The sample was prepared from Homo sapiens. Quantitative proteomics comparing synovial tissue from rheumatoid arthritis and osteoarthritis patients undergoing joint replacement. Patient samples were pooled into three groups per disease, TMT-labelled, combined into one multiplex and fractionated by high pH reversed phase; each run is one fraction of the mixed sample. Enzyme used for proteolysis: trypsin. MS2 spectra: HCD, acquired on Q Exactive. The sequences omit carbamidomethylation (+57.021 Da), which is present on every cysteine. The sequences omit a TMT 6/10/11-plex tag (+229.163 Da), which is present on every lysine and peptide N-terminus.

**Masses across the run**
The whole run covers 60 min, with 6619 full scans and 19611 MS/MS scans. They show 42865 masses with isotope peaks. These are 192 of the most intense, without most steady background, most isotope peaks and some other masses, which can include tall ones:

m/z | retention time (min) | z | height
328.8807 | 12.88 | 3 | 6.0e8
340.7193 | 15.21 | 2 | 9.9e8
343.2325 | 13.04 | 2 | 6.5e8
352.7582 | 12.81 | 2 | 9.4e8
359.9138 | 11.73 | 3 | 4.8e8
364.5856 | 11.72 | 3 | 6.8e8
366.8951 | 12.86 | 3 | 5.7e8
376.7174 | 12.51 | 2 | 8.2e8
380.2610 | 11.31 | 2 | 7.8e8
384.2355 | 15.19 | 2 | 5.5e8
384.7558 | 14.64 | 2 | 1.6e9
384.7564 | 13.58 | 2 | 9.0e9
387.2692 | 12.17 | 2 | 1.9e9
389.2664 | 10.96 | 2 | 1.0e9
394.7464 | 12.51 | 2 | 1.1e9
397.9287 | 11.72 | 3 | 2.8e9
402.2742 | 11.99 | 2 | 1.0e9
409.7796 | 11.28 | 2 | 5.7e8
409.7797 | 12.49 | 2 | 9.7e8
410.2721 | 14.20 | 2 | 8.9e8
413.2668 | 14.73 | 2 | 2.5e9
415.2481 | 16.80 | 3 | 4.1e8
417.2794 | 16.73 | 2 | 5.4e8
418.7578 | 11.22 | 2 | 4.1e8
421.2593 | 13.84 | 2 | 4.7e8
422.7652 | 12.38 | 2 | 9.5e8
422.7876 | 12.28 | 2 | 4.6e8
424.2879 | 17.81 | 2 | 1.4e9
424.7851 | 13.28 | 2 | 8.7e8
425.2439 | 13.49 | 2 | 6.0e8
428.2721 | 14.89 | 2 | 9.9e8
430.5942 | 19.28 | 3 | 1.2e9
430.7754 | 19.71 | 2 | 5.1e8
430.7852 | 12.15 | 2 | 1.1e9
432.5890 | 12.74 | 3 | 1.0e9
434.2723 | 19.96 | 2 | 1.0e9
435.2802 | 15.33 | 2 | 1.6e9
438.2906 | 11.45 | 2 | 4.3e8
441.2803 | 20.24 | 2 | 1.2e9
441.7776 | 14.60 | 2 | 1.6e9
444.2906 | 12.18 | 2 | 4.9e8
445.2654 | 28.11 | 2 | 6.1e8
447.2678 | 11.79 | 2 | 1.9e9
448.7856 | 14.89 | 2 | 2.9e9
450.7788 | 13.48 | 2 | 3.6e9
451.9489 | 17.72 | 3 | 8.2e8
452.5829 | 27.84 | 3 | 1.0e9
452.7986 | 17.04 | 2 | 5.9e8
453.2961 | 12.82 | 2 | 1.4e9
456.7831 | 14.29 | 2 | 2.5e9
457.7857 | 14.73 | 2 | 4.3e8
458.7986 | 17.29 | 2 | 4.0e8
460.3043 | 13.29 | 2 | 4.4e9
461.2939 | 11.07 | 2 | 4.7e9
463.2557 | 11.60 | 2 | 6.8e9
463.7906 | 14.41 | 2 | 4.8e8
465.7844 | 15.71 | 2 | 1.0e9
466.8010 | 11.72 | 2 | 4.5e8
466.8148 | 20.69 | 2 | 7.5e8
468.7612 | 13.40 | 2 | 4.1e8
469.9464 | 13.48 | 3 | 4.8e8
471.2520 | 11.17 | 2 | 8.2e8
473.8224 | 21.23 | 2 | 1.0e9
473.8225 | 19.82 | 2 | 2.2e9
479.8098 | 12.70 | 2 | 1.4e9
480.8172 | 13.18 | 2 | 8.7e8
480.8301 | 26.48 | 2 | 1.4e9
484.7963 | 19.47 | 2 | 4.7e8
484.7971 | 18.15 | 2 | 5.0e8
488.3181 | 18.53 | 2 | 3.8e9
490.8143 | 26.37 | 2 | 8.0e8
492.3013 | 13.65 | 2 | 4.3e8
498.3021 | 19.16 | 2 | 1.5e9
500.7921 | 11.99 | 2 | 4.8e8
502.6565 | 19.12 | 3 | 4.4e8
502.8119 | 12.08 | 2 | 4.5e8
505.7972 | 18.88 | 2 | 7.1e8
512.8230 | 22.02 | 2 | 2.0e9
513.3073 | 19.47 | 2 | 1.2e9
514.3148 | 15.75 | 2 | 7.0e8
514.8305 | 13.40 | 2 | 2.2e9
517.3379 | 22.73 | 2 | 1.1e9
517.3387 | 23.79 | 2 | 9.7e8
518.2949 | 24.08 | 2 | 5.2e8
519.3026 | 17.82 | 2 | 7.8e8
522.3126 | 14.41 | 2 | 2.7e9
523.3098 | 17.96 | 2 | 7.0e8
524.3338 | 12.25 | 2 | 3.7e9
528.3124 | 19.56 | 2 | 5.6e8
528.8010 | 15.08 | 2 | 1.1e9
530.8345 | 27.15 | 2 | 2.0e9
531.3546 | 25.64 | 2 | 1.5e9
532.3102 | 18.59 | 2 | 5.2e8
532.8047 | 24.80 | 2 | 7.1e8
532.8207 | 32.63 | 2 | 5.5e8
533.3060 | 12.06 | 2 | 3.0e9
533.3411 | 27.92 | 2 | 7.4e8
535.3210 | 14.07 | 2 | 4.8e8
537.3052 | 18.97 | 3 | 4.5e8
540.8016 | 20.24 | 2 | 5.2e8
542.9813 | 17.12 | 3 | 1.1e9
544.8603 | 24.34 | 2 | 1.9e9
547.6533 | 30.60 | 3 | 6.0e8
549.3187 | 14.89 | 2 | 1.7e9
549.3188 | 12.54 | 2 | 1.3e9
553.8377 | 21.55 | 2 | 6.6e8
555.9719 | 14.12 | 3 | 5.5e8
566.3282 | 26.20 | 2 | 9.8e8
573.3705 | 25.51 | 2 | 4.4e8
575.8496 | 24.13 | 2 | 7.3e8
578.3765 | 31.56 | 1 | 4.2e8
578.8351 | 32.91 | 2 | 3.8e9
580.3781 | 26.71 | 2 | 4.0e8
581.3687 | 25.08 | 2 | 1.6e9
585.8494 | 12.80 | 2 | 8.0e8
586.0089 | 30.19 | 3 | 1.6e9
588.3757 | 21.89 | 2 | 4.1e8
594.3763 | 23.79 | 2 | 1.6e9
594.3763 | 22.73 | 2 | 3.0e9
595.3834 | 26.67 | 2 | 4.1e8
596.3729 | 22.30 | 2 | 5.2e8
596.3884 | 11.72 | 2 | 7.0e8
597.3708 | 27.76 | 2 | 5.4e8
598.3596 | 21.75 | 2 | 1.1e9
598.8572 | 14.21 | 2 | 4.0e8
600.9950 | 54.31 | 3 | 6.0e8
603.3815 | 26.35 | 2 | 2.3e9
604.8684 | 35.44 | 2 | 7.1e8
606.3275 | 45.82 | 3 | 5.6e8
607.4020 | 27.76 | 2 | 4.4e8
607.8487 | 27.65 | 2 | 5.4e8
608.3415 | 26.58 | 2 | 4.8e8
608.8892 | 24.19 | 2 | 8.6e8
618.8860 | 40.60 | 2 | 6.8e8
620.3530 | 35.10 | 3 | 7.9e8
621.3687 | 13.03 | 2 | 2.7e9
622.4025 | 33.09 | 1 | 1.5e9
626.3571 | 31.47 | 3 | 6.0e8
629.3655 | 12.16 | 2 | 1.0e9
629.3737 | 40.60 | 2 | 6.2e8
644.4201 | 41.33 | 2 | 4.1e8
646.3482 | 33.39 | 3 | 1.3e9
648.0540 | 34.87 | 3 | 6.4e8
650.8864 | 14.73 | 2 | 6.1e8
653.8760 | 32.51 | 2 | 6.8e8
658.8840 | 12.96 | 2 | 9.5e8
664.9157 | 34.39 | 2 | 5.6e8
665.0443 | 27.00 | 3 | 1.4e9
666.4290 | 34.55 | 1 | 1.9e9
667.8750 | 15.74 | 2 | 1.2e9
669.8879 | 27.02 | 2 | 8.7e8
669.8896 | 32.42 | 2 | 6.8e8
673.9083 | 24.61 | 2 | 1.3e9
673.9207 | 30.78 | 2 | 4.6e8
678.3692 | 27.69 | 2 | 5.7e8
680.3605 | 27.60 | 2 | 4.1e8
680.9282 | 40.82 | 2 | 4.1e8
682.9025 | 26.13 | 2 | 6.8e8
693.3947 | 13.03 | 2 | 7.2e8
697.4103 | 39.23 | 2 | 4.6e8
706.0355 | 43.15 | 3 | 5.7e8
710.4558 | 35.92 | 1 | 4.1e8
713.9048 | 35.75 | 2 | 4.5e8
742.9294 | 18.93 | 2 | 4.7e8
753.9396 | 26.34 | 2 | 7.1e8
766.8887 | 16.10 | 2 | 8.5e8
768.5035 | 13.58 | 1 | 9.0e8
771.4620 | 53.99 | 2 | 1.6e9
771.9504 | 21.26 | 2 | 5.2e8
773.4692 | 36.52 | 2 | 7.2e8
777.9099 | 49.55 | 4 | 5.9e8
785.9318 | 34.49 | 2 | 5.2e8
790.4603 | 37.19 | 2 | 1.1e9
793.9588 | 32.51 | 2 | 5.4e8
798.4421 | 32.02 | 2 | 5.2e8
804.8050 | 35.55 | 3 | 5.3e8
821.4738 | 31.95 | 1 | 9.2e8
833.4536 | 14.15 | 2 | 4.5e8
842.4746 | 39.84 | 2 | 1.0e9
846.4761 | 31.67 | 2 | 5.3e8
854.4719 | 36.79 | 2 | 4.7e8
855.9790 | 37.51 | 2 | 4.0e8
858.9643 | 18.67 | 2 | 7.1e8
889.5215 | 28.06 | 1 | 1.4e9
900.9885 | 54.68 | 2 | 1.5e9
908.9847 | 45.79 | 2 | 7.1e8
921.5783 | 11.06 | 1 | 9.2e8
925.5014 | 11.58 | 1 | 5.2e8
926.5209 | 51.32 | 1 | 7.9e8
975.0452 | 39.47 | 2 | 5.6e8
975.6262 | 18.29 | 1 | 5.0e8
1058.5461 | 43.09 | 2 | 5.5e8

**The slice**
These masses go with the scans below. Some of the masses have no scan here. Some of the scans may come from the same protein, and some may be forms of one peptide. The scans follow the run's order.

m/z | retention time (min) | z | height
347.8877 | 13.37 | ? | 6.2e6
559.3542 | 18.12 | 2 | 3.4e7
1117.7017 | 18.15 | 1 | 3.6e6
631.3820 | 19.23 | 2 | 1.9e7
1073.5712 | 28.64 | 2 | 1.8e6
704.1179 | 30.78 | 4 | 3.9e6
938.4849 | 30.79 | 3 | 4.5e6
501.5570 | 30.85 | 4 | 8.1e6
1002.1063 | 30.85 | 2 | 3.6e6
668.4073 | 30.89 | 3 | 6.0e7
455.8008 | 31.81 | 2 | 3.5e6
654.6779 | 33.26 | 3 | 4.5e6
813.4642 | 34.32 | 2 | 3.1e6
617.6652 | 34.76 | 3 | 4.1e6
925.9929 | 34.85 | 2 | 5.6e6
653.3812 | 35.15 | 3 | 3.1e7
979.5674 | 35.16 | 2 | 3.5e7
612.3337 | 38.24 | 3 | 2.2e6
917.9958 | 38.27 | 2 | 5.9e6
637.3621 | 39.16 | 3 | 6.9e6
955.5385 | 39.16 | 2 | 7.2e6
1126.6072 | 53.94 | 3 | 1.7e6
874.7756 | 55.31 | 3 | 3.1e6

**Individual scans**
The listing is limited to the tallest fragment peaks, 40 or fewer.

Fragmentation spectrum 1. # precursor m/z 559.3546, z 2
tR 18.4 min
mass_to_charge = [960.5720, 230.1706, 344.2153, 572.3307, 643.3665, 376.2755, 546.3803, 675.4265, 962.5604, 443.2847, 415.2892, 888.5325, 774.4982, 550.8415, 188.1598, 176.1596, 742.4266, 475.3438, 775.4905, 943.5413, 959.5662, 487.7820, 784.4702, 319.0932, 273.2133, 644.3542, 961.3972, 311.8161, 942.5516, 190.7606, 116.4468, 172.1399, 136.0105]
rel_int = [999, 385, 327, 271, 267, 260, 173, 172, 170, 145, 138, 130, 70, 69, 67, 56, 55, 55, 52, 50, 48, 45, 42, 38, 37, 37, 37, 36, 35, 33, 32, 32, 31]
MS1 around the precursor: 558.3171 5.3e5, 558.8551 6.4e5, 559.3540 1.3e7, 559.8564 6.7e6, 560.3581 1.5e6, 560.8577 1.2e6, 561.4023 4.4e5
Annotation:
376.2755: y1+ +K
475.3438: y2+ +V
546.3803: y3+ +A
675.4265: y4+ +E
774.4982: y5+ +V
344.2153: b2+ +GG
443.2847: b3+ +V
572.3307: b4+ +E
643.3665: b5+ +A
742.4266: b6+ +V
415.2892: a3+
550.8415: prec-NH3++
230.1706: whole tag
Matches: {"GGVEAVK": 0.98}
Protein: Actin nucleation-promoting factor WASL (WASL, O00401)

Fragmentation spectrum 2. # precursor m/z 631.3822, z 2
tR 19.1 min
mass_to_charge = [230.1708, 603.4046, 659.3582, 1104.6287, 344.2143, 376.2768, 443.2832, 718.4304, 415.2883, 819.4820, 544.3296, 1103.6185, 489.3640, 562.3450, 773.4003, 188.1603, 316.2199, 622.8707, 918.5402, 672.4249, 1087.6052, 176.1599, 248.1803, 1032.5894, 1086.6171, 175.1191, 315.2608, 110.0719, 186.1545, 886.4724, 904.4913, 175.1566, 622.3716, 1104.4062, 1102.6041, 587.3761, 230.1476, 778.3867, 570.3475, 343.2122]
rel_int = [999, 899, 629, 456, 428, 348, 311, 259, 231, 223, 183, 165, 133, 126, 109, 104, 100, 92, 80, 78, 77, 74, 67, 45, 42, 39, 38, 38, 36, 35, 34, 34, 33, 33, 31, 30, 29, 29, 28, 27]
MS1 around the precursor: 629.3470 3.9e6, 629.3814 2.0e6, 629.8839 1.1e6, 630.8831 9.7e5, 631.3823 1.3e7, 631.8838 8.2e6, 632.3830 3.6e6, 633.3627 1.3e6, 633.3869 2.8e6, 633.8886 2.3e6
Annotation:
376.2768: y1+ +K
489.3640: y2+ +L
603.4046: y3+ +N
718.4304: y4+ +N(+0.98)
819.4820: y5+ +T
918.5402: y6+ +V
344.2143: b1+ +N
443.2832: b2+ +V
544.3296: b3+ +T
659.3582: b4+ +N(+0.98)
773.4003: b5+ +N
316.2199: a1+
415.2883: a2+
622.3716: prec-H2O++
622.8707: prec-NH3++
230.1708: whole tag
Matches: {"NVTN(+0.98)NLK": 0.99}
Protein: Tropomyosin alpha-3 chain (TPM3, P06753) (or a close relative)

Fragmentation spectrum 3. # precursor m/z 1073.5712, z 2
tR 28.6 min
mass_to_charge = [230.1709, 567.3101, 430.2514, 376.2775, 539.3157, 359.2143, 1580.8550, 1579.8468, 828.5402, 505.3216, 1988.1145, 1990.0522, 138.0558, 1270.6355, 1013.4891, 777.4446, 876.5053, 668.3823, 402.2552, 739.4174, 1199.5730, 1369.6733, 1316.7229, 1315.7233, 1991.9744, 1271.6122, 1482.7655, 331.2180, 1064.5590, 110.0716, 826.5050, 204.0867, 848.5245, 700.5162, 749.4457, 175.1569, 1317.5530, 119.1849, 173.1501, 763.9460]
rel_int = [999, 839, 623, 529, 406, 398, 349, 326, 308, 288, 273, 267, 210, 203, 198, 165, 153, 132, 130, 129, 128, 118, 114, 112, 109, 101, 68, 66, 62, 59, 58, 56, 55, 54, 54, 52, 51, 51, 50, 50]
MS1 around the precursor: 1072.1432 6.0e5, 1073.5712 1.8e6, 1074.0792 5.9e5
Annotation:
376.2775: y1+ +K
505.3216: y2+ +E
668.3823: y3+ +Y
739.4174: y4+ +A
1013.4891: y6+ +CN
1199.5730: y8+ +SV
1270.6355: y9+ +A
1369.6733: y10+ +V
1482.7655: y11+ +L
1579.8468: y12+ +P
359.2143: b1+ +E
430.2514: b2+ +A
567.3101: b3+ +H
777.4446: b5+ +PL
876.5053: b6+ +V
331.2180: a1+
402.2552: a2+
539.3157: a3+
848.5245: a6+
1064.5590: prec-H2O++
110.0716: imm(H)
230.1709: whole tag
1580.8550: y12+ M+1
Matches: {"EAHPLVASVCNAYEK": 0.99}
Protein: Perilipin-1 (PLIN1, O60240)

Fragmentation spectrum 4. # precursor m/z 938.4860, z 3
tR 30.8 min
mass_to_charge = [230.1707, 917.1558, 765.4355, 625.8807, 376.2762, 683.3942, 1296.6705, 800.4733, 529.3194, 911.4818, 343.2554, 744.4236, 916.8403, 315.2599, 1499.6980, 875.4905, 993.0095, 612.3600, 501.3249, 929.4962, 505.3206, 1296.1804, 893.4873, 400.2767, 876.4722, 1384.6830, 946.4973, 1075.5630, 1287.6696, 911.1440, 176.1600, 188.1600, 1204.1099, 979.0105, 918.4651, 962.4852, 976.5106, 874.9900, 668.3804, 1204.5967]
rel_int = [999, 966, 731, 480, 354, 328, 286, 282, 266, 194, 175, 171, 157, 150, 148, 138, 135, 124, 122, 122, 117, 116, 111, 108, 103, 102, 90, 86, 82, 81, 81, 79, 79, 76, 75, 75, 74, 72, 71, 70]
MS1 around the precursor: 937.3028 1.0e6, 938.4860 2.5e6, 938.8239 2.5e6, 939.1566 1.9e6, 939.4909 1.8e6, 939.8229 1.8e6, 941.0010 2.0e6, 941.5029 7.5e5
Annotation:
376.2762: y1+ +K
505.3206: y2+ +E
668.3804: y3+ +Y
765.4355: y4+ +P
893.4873: y5+ +Q
625.8807: y6++ +K
683.3942: y7++ +D
976.5106: y13++
343.2554: b1+ +L
400.2767: b2+ +G
529.3194: b3+ +E
875.4905: y5-H2O+
876.4722: y5-NH3+
612.3600: b4-CH4SO+
1499.6980: b12-CH4SO+
315.2599: a1+
501.3249: a3+
917.1558: prec-CH4SO+++
230.1707: whole tag
Matches: {"LGEM(+15.99)WNNTAADDKQPYEK": 0.99}
Protein: High mobility group protein B1 (HMGB1, P09429)

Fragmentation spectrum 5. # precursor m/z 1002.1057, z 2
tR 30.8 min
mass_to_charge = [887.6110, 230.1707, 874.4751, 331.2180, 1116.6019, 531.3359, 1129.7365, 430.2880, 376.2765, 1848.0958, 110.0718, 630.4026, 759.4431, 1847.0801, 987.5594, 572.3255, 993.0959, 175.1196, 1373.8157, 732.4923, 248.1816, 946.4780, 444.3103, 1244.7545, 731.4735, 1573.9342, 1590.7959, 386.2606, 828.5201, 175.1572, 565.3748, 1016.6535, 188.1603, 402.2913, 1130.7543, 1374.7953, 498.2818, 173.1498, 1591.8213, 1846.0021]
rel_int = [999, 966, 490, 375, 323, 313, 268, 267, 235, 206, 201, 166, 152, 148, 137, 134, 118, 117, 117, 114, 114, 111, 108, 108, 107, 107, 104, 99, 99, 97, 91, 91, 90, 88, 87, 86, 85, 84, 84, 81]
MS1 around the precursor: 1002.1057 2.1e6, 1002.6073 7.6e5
Annotation:
376.2765: y1+ +K
887.6110: y4+ +PGK
1016.6535: y5+ +E
1129.7365: y6+ +L
565.3748: y6++
1244.7545: y7+ +D
1373.8157: y8+ +E
1573.9342: y10+ +TV
331.2180: b1+ +T
430.2880: b2+ +V
531.3359: b3+ +T
630.4026: b4+ +V
759.4431: b5+ +E
874.4751: b6+ +D
987.5594: b7+ +L
1116.6019: b8+ +E
402.2913: a2+
993.0959: prec-H2O++
230.1707: whole tag
Matches: {"TVTVEDLEPGKK": 0.99}
Protein: Tenascin-X (TNXB, P22105)

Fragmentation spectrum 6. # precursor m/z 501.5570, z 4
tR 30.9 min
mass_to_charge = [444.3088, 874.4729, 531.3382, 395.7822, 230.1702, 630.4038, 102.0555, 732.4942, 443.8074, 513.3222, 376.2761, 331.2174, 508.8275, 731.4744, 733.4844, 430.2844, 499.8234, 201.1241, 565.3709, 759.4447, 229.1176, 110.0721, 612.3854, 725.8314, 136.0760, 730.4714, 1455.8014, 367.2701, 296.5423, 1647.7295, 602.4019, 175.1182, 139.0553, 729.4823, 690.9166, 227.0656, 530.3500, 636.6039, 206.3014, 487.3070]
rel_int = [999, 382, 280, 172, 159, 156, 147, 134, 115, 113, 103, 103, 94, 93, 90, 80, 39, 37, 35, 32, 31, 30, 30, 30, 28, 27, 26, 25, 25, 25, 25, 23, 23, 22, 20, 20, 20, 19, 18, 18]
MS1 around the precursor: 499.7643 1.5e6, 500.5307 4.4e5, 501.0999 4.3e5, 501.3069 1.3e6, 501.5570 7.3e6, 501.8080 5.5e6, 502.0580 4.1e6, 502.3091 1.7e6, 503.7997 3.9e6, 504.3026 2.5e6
The same neutral mass as scan 5, in a different charge state and at about the same time. The peaks in common include scan 5's b1+, b2+, b3+, b4+, b5+, b6+, y1+ and y6++.
Annotation:
376.2761: y1+ +K
367.2701: y2++ +K
395.7822: y3++ +G
444.3088: y4++ +P
296.5423: y4+++
508.8275: y5++ +E
565.3709: y6++ +L
331.2174: b1+ +T
430.2844: b2+ +V
531.3382: b3+ +T
630.4038: b4+ +V
759.4447: b5+ +E
874.4729: b6+ +D
499.8234: y5-H2O++
513.3222: b3-H2O+
612.3854: b4-H2O+
201.1241: internal VT
229.1176: internal VE
102.0555: imm(E)
230.1702: whole tag
Matches: {"TVTVEDLEPGKK": 0.99}
Protein: Tenascin-X (TNXB, P22105)

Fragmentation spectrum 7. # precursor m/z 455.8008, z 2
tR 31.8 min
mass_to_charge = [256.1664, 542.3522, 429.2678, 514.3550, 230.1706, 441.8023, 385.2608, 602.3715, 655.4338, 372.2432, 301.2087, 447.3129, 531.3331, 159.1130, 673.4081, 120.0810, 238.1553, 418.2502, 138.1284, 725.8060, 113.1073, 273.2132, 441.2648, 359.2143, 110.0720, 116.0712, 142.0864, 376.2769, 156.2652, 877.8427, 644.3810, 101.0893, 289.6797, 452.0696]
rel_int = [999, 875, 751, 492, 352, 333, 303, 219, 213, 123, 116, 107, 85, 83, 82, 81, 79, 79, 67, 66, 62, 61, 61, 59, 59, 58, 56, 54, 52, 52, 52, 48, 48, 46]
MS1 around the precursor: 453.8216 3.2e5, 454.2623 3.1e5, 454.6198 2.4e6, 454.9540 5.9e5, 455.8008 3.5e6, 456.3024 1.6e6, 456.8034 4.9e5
Annotation: no ion series assigned
Matches: no peptide assigned

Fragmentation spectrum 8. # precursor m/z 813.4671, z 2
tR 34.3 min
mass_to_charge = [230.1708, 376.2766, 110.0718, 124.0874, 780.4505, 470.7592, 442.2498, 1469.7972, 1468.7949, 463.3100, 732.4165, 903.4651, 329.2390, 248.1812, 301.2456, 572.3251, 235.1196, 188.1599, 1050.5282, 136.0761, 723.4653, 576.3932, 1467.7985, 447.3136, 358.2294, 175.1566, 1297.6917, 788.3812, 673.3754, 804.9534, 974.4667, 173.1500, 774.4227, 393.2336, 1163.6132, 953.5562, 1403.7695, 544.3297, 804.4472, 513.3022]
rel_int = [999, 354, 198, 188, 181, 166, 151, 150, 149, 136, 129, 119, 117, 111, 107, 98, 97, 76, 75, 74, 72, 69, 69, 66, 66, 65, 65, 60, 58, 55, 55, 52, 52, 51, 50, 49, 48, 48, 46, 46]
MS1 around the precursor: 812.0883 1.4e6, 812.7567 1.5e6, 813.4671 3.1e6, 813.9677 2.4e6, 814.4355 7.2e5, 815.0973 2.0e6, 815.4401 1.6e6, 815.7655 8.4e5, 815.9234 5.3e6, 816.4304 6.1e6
Annotation:
376.2766: y1+ +K
463.3100: y2+ +S
576.3932: y3+ +L
723.4653: y4+ +F
953.5562: y6+ +TE
1297.6917: y9+ +NET
329.2390: b1+ +V
572.3251: b3+ +NE
673.3754: b4+ +T
774.4227: b5+ +T
903.4651: b6+ +E
1050.5282: b7+ +F
1163.6132: b8+ +L
301.2456: a1+
544.3297: a3+
804.9534: prec-NH3++
230.1708: whole tag
Matches: {"VNETTEFLSK": 0.99}
Protein: Protein mono-ADP-ribosyltransferase PARP4 (PARP4, Q9UKK3)

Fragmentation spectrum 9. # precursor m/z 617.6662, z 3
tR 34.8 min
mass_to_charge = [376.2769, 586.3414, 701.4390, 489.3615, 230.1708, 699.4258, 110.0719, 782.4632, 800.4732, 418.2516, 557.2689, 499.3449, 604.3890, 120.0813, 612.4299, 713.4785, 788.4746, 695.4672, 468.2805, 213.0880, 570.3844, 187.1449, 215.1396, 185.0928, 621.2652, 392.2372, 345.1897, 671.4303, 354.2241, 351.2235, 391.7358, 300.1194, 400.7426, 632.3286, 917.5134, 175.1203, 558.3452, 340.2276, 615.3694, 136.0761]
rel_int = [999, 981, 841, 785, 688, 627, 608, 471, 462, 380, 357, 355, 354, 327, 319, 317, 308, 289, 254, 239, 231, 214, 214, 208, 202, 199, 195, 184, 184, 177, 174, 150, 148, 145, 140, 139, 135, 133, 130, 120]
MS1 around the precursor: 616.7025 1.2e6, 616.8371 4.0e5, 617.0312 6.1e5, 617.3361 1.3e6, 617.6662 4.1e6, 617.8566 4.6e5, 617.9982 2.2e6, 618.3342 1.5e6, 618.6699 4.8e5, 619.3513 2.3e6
Annotation:
175.1203: y1+ +R
621.2652: y5+
499.3449: b3+ +LGV
612.4299: b4+ +L
713.4785: b5+ +T
345.1897: y3-CH4SO+
557.2689: y5-CH4SO+
695.4672: b5-H2O+
230.1708: whole tag
Matches: {"LGVLTVTDTTPDSM(+15.99)R": 0.90}
Protein: Tenascin-X (TNXB, P22105) (or a close relative)

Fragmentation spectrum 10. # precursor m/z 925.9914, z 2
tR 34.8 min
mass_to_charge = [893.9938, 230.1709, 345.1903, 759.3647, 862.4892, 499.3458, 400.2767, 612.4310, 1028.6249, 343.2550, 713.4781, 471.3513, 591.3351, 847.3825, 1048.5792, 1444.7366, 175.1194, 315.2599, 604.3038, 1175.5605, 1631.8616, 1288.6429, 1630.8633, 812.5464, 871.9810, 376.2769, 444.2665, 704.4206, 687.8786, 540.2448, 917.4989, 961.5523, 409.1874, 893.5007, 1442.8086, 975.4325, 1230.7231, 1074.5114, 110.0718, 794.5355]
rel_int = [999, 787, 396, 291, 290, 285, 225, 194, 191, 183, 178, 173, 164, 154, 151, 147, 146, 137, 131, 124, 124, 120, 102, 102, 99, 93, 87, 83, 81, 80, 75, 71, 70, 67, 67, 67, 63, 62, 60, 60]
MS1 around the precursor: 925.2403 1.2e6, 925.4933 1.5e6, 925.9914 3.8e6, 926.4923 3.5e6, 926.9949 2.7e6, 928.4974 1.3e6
Same neutral mass as scan 9, at another charge and at about the same time. Recurring here: that scan's b3+, b4+, b5+ and y1+.
Annotation:
175.1194: y1+ +R
409.1874: y3+ +SM(+15.99)
343.2550: b1+ +L
400.2767: b2+ +G
499.3458: b3+ +V
612.4310: b4+ +L
713.4781: b5+ +T
812.5464: b6+ +V
1028.6249: b8+ +TD
1230.7231: b10+ +TT
1442.8086: b12+ +PD
345.1903: y3-CH4SO+
759.3647: y7-CH4SO+
1074.5114: y10-CH4SO+
1175.5605: y11-CH4SO+
1288.6429: y12-CH4SO+
1444.7366: y14-CH4SO+
794.5355: b6-H2O+
315.2599: a1+
471.3513: a3+
893.9938: prec-CH4SO++
230.1709: whole tag
Matches: {"LGVLTVTDTTPDSM(+15.99)R": 0.99}
Protein: Tenascin-X (TNXB, P22105) (or a close relative)

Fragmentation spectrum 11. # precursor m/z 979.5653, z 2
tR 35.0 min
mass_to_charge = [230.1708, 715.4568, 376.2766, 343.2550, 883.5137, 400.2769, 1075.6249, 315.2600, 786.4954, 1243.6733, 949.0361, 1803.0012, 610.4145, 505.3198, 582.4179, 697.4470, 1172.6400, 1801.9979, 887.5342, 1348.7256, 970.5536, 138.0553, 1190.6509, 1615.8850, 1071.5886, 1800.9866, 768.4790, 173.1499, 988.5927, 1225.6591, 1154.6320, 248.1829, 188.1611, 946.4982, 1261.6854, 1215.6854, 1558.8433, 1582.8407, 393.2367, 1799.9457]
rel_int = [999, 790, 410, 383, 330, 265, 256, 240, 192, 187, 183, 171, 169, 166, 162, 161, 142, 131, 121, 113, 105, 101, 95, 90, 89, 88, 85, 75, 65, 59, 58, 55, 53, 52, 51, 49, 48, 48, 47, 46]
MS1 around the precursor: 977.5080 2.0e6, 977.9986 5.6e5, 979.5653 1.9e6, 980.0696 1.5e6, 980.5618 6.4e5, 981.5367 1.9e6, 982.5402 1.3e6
Annotation:
376.2766: y1+ +K
505.3198: y2+ +E
715.4568: y4+ +PL
786.4954: y5+ +A
887.5342: y6+ +T
988.5927: y7+ +T
1075.6249: y8+ +S
1190.6509: y9+ +D
1261.6854: y10+ +A
1348.7256: y11+ +S
1558.8433: y13+ +PI
1615.8850: y14+ +G
343.2550: b1+ +L
400.2769: b2+ +G
610.4145: b4+ +PI
697.4470: b5+ +S
768.4790: b6+ +A
883.5137: b7+ +D
970.5536: b8+ +S
1071.5886: b9+ +T
1172.6400: b10+ +T
1243.6733: b11+ +A
1582.8407: b14+ +PLE
1154.6320: b10-H2O+
1225.6591: b11-H2O+
315.2600: a1+
582.4179: a4+
1215.6854: a11+
230.1708: whole tag
Matches: {"LGPISADSTTAPLEK": 0.99}
Protein: Tenascin-X (TNXB, P22105)

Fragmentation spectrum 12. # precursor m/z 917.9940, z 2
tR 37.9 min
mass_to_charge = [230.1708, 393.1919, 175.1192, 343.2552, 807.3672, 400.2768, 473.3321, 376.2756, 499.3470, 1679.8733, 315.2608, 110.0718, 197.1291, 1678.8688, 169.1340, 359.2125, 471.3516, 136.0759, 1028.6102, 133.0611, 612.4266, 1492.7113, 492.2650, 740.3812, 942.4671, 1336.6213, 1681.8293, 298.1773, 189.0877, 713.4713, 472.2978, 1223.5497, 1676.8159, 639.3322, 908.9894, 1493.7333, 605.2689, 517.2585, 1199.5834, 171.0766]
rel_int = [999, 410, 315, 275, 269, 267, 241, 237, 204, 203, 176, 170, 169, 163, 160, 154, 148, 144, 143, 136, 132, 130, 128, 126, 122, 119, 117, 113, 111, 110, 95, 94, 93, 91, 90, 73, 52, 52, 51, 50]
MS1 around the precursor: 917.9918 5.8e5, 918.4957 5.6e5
Compared with scan 10, this peptide measures about 15.99 Da lighter. Recurring here: that scan's b1+, b2+, b3+, b4+, b5+, b8+ and y1+. Shifted by that mass: that scan's y3+ to 393.1919.
Annotation:
175.1192: y1+ +R
393.1919: y3+ +SM
605.2689: y5+ +PD
807.3672: y7+ +TT
1223.5497: y11+
1336.6213: y12+ +L
1492.7113: y14+ +GV
343.2552: b1+ +L
400.2768: b2+ +G
499.3470: b3+ +V
612.4266: b4+ +L
713.4713: b5+ +T
1028.6102: b8+ +VTD
315.2608: a1+
471.3516: a3+
908.9894: prec-H2O++
230.1708: whole tag
Matches: {"LGVLTVTDTTPDSMR": 0.99}
Protein: Tenascin-X (TNXB, P22105) (or a close relative)

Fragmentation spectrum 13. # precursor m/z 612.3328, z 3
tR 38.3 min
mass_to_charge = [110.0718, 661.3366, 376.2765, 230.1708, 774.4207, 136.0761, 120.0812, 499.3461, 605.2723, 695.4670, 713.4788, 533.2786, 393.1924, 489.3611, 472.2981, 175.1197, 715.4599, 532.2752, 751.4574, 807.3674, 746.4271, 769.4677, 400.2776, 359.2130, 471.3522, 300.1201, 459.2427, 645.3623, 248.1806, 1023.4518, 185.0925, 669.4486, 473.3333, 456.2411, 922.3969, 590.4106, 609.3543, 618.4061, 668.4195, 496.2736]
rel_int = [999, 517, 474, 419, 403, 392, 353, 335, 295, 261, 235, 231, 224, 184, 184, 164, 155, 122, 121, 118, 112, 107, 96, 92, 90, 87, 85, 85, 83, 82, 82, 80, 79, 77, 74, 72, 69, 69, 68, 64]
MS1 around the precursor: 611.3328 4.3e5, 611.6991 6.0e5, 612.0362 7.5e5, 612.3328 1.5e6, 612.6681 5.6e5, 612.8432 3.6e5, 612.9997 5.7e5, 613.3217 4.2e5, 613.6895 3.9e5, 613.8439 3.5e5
The same neutral mass as scan 12, at another charge and at about the same time. Recurring here: scan 12's b2+, b3+, b5+, y1+, y3+, y5+ and y7+.
Annotation:
175.1197: y1+ +R
393.1924: y3+ +SM
605.2723: y5+ +PD
807.3674: y7+ +TT
922.3969: y8+ +D
1023.4518: y9+ +T
400.2776: b2+ +LG
499.3461: b3+ +V
713.4788: b5+ +LT
695.4670: b5-H2O+
471.3522: a3+
300.1201: internal PDS
230.1708: whole tag
Matches: {"LGVLTVTDTTPDSMR": 0.99}
Protein: Tenascin-X (TNXB, P22105) (or a close relative)
Apparently also in the isolation window: EIPVTVYSPEIK, 3+, precursor 611.70. Ions: y1+ 376.2765, b2+ 472.2981, y2+ 489.3611, y3+ 618.4061, b4+ 668.4195, y4+ 715.4599, b5+ 769.4677

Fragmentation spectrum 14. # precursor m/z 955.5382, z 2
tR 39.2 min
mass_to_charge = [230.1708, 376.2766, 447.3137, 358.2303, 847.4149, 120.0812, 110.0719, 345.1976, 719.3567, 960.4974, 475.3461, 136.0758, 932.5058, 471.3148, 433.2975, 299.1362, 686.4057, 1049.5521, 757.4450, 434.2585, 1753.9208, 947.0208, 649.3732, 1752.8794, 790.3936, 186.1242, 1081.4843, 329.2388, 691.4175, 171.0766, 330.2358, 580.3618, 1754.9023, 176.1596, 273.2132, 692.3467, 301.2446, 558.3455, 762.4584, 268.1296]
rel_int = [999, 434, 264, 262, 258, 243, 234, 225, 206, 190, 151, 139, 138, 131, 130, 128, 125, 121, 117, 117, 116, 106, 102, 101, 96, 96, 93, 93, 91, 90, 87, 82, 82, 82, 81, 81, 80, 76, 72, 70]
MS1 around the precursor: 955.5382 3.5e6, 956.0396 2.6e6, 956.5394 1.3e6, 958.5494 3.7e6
Annotation:
376.2766: y1+ +K
447.3137: y2+ +A
649.3732: y4+ +SD
762.4584: y5+ +L
358.2303: b1+ +Q
471.3148: b2+ +I
558.3455: b3+ +S
686.4057: b4+ +Q
757.4450: b5+ +A
1049.5521: b7+ +YE
330.2358: a1+
947.0208: prec-NH3++
136.0758: imm(Y)
230.1708: whole tag
Matches: {"QISQAYEVLSDAK": 0.99}
Protein: DnaJ homolog subfamily A member 1 (DNAJA1, P31689)

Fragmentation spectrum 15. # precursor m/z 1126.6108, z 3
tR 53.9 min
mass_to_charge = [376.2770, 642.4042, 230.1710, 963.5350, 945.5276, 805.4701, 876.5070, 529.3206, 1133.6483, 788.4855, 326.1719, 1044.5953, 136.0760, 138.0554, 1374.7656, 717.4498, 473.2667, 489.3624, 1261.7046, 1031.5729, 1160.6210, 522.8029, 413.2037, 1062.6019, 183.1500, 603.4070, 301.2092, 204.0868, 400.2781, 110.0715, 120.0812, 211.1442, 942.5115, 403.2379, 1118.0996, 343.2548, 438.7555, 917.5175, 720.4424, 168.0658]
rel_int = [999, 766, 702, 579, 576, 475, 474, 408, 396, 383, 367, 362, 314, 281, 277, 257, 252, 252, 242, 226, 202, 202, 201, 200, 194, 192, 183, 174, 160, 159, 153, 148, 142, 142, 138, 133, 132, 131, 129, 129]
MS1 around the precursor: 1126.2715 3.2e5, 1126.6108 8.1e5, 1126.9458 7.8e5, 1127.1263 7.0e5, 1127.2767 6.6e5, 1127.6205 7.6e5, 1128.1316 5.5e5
Annotation:
376.2770: y1+ +K
489.3624: y2+ +I
603.4070: y3+ +N
717.4498: y4+ +N
788.4855: y5+ +A
1031.5729: y7+ +NE
1160.6210: y8+ +E
301.2092: b1+ +A
400.2781: b2+ +V
529.3206: b3+ +E
642.4042: b4+ +I
805.4701: b5+ +Y
876.5070: b6+ +A
963.5350: b7+ +S
1062.6019: b8+ +V
1133.6483: b9+ +A
1261.7046: b10+ +Q
945.5276: b7-H2O+
1044.5953: b8-H2O+
183.1500: internal PL-CO
211.1442: internal PL
326.1719: internal PLD
413.2037: internal SPLD
136.0760: imm(Y)
230.1710: whole tag
Matches: {"AVEIYASVAQLSPLDSETLENEANNIK with an M+1 precursor": 0.99}
Protein: Laminin subunit gamma-1 (LAMC1, P11047)

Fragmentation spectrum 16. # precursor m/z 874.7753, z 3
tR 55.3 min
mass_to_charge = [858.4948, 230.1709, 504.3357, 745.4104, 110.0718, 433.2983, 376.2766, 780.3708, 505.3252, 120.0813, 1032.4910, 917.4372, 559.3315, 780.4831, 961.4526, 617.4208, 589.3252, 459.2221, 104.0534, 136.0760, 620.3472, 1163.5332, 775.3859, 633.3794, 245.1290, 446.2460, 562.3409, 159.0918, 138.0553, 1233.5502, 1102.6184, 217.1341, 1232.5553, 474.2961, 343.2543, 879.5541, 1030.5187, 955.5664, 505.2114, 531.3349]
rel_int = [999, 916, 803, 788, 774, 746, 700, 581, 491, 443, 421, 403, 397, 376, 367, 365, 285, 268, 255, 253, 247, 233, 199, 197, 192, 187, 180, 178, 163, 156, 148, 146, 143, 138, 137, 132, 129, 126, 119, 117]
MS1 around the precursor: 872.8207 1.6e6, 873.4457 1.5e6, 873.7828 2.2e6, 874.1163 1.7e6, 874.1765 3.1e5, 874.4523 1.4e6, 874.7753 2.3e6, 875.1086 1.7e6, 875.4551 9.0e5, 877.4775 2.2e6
Annotation:
376.2766: y1+ +K
505.3252: y2+ +E
620.3472: y3+ +D
780.3708: y4+ +C
917.4372: y5+ +H
459.2221: y5++
1030.5187: y6+ +L
1032.4910: y14++
446.2460: b2+ +ES
559.3315: b3+ +I
745.4104: b4+ +W
858.4948: b5+ +L
1102.6184: b7+ +PF
531.3349: a3+
217.1341: internal PF-CO
245.1290: internal PF
505.2114: internal PFME
104.0534: imm(M)
110.0718: imm(H)
120.0813: imm(F)
159.0918: imm(W)
230.1709: whole tag
Matches: {"ESIWLPFMETELHCDEK": 0.99}
Protein: Serine hydrolase RBBP9 (RBBP9, O75884)

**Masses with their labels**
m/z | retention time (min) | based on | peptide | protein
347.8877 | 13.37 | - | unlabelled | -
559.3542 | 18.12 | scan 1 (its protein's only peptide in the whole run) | GGVEAVK | WASL (rests on one peptide)
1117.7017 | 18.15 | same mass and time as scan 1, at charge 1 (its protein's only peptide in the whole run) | GGVEAVK | WASL (rests on one peptide)
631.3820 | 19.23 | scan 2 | NVTN(+0.98)NLK | TPM3 (or a close relative)
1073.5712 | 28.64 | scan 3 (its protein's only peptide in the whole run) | EAHPLVASVCNAYEK | PLIN1 (rests on one peptide)
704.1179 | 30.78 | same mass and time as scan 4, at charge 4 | LGEM(+15.99)WNNTAADDKQPYEK | HMGB1
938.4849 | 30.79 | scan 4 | LGEM(+15.99)WNNTAADDKQPYEK | HMGB1
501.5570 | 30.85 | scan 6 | TVTVEDLEPGKK | TNXB
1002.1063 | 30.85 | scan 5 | TVTVEDLEPGKK | TNXB
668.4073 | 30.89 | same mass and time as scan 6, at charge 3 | TVTVEDLEPGKK | TNXB
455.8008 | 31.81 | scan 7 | unlabelled | -
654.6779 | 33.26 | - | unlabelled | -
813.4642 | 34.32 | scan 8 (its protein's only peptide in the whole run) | VNETTEFLSK | PARP4 (rests on one peptide)
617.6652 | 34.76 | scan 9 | LGVLTVTDTTPDSM(+15.99)R | TNXB (or a close relative)
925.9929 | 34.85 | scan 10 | LGVLTVTDTTPDSM(+15.99)R | TNXB (or a close relative)
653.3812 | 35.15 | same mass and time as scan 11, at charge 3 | LGPISADSTTAPLEK | TNXB
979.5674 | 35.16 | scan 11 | LGPISADSTTAPLEK | TNXB
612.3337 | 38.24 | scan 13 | LGVLTVTDTTPDSMR | TNXB (or a close relative)
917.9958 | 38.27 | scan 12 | LGVLTVTDTTPDSMR | TNXB (or a close relative)
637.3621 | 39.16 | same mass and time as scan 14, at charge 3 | QISQAYEVLSDAK | DNAJA1
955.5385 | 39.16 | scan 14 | QISQAYEVLSDAK | DNAJA1
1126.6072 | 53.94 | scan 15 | AVEIYASVAQLSPLDSETLENEANNIK with an M+1 precursor | LAMC1
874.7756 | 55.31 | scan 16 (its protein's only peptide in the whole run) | ESIWLPFMETELHCDEK | RBBP9 (rests on one peptide)

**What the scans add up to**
- Scans 5, 6, 9, 10, 11, 12 and 13: 3 peptides of Tenascin-X (TNXB, P22105). These scans cover residues 3432-3446, 3501-3512 and 3559-3573 of its 4244 residues. 1 of the peptides could also come from a close relative.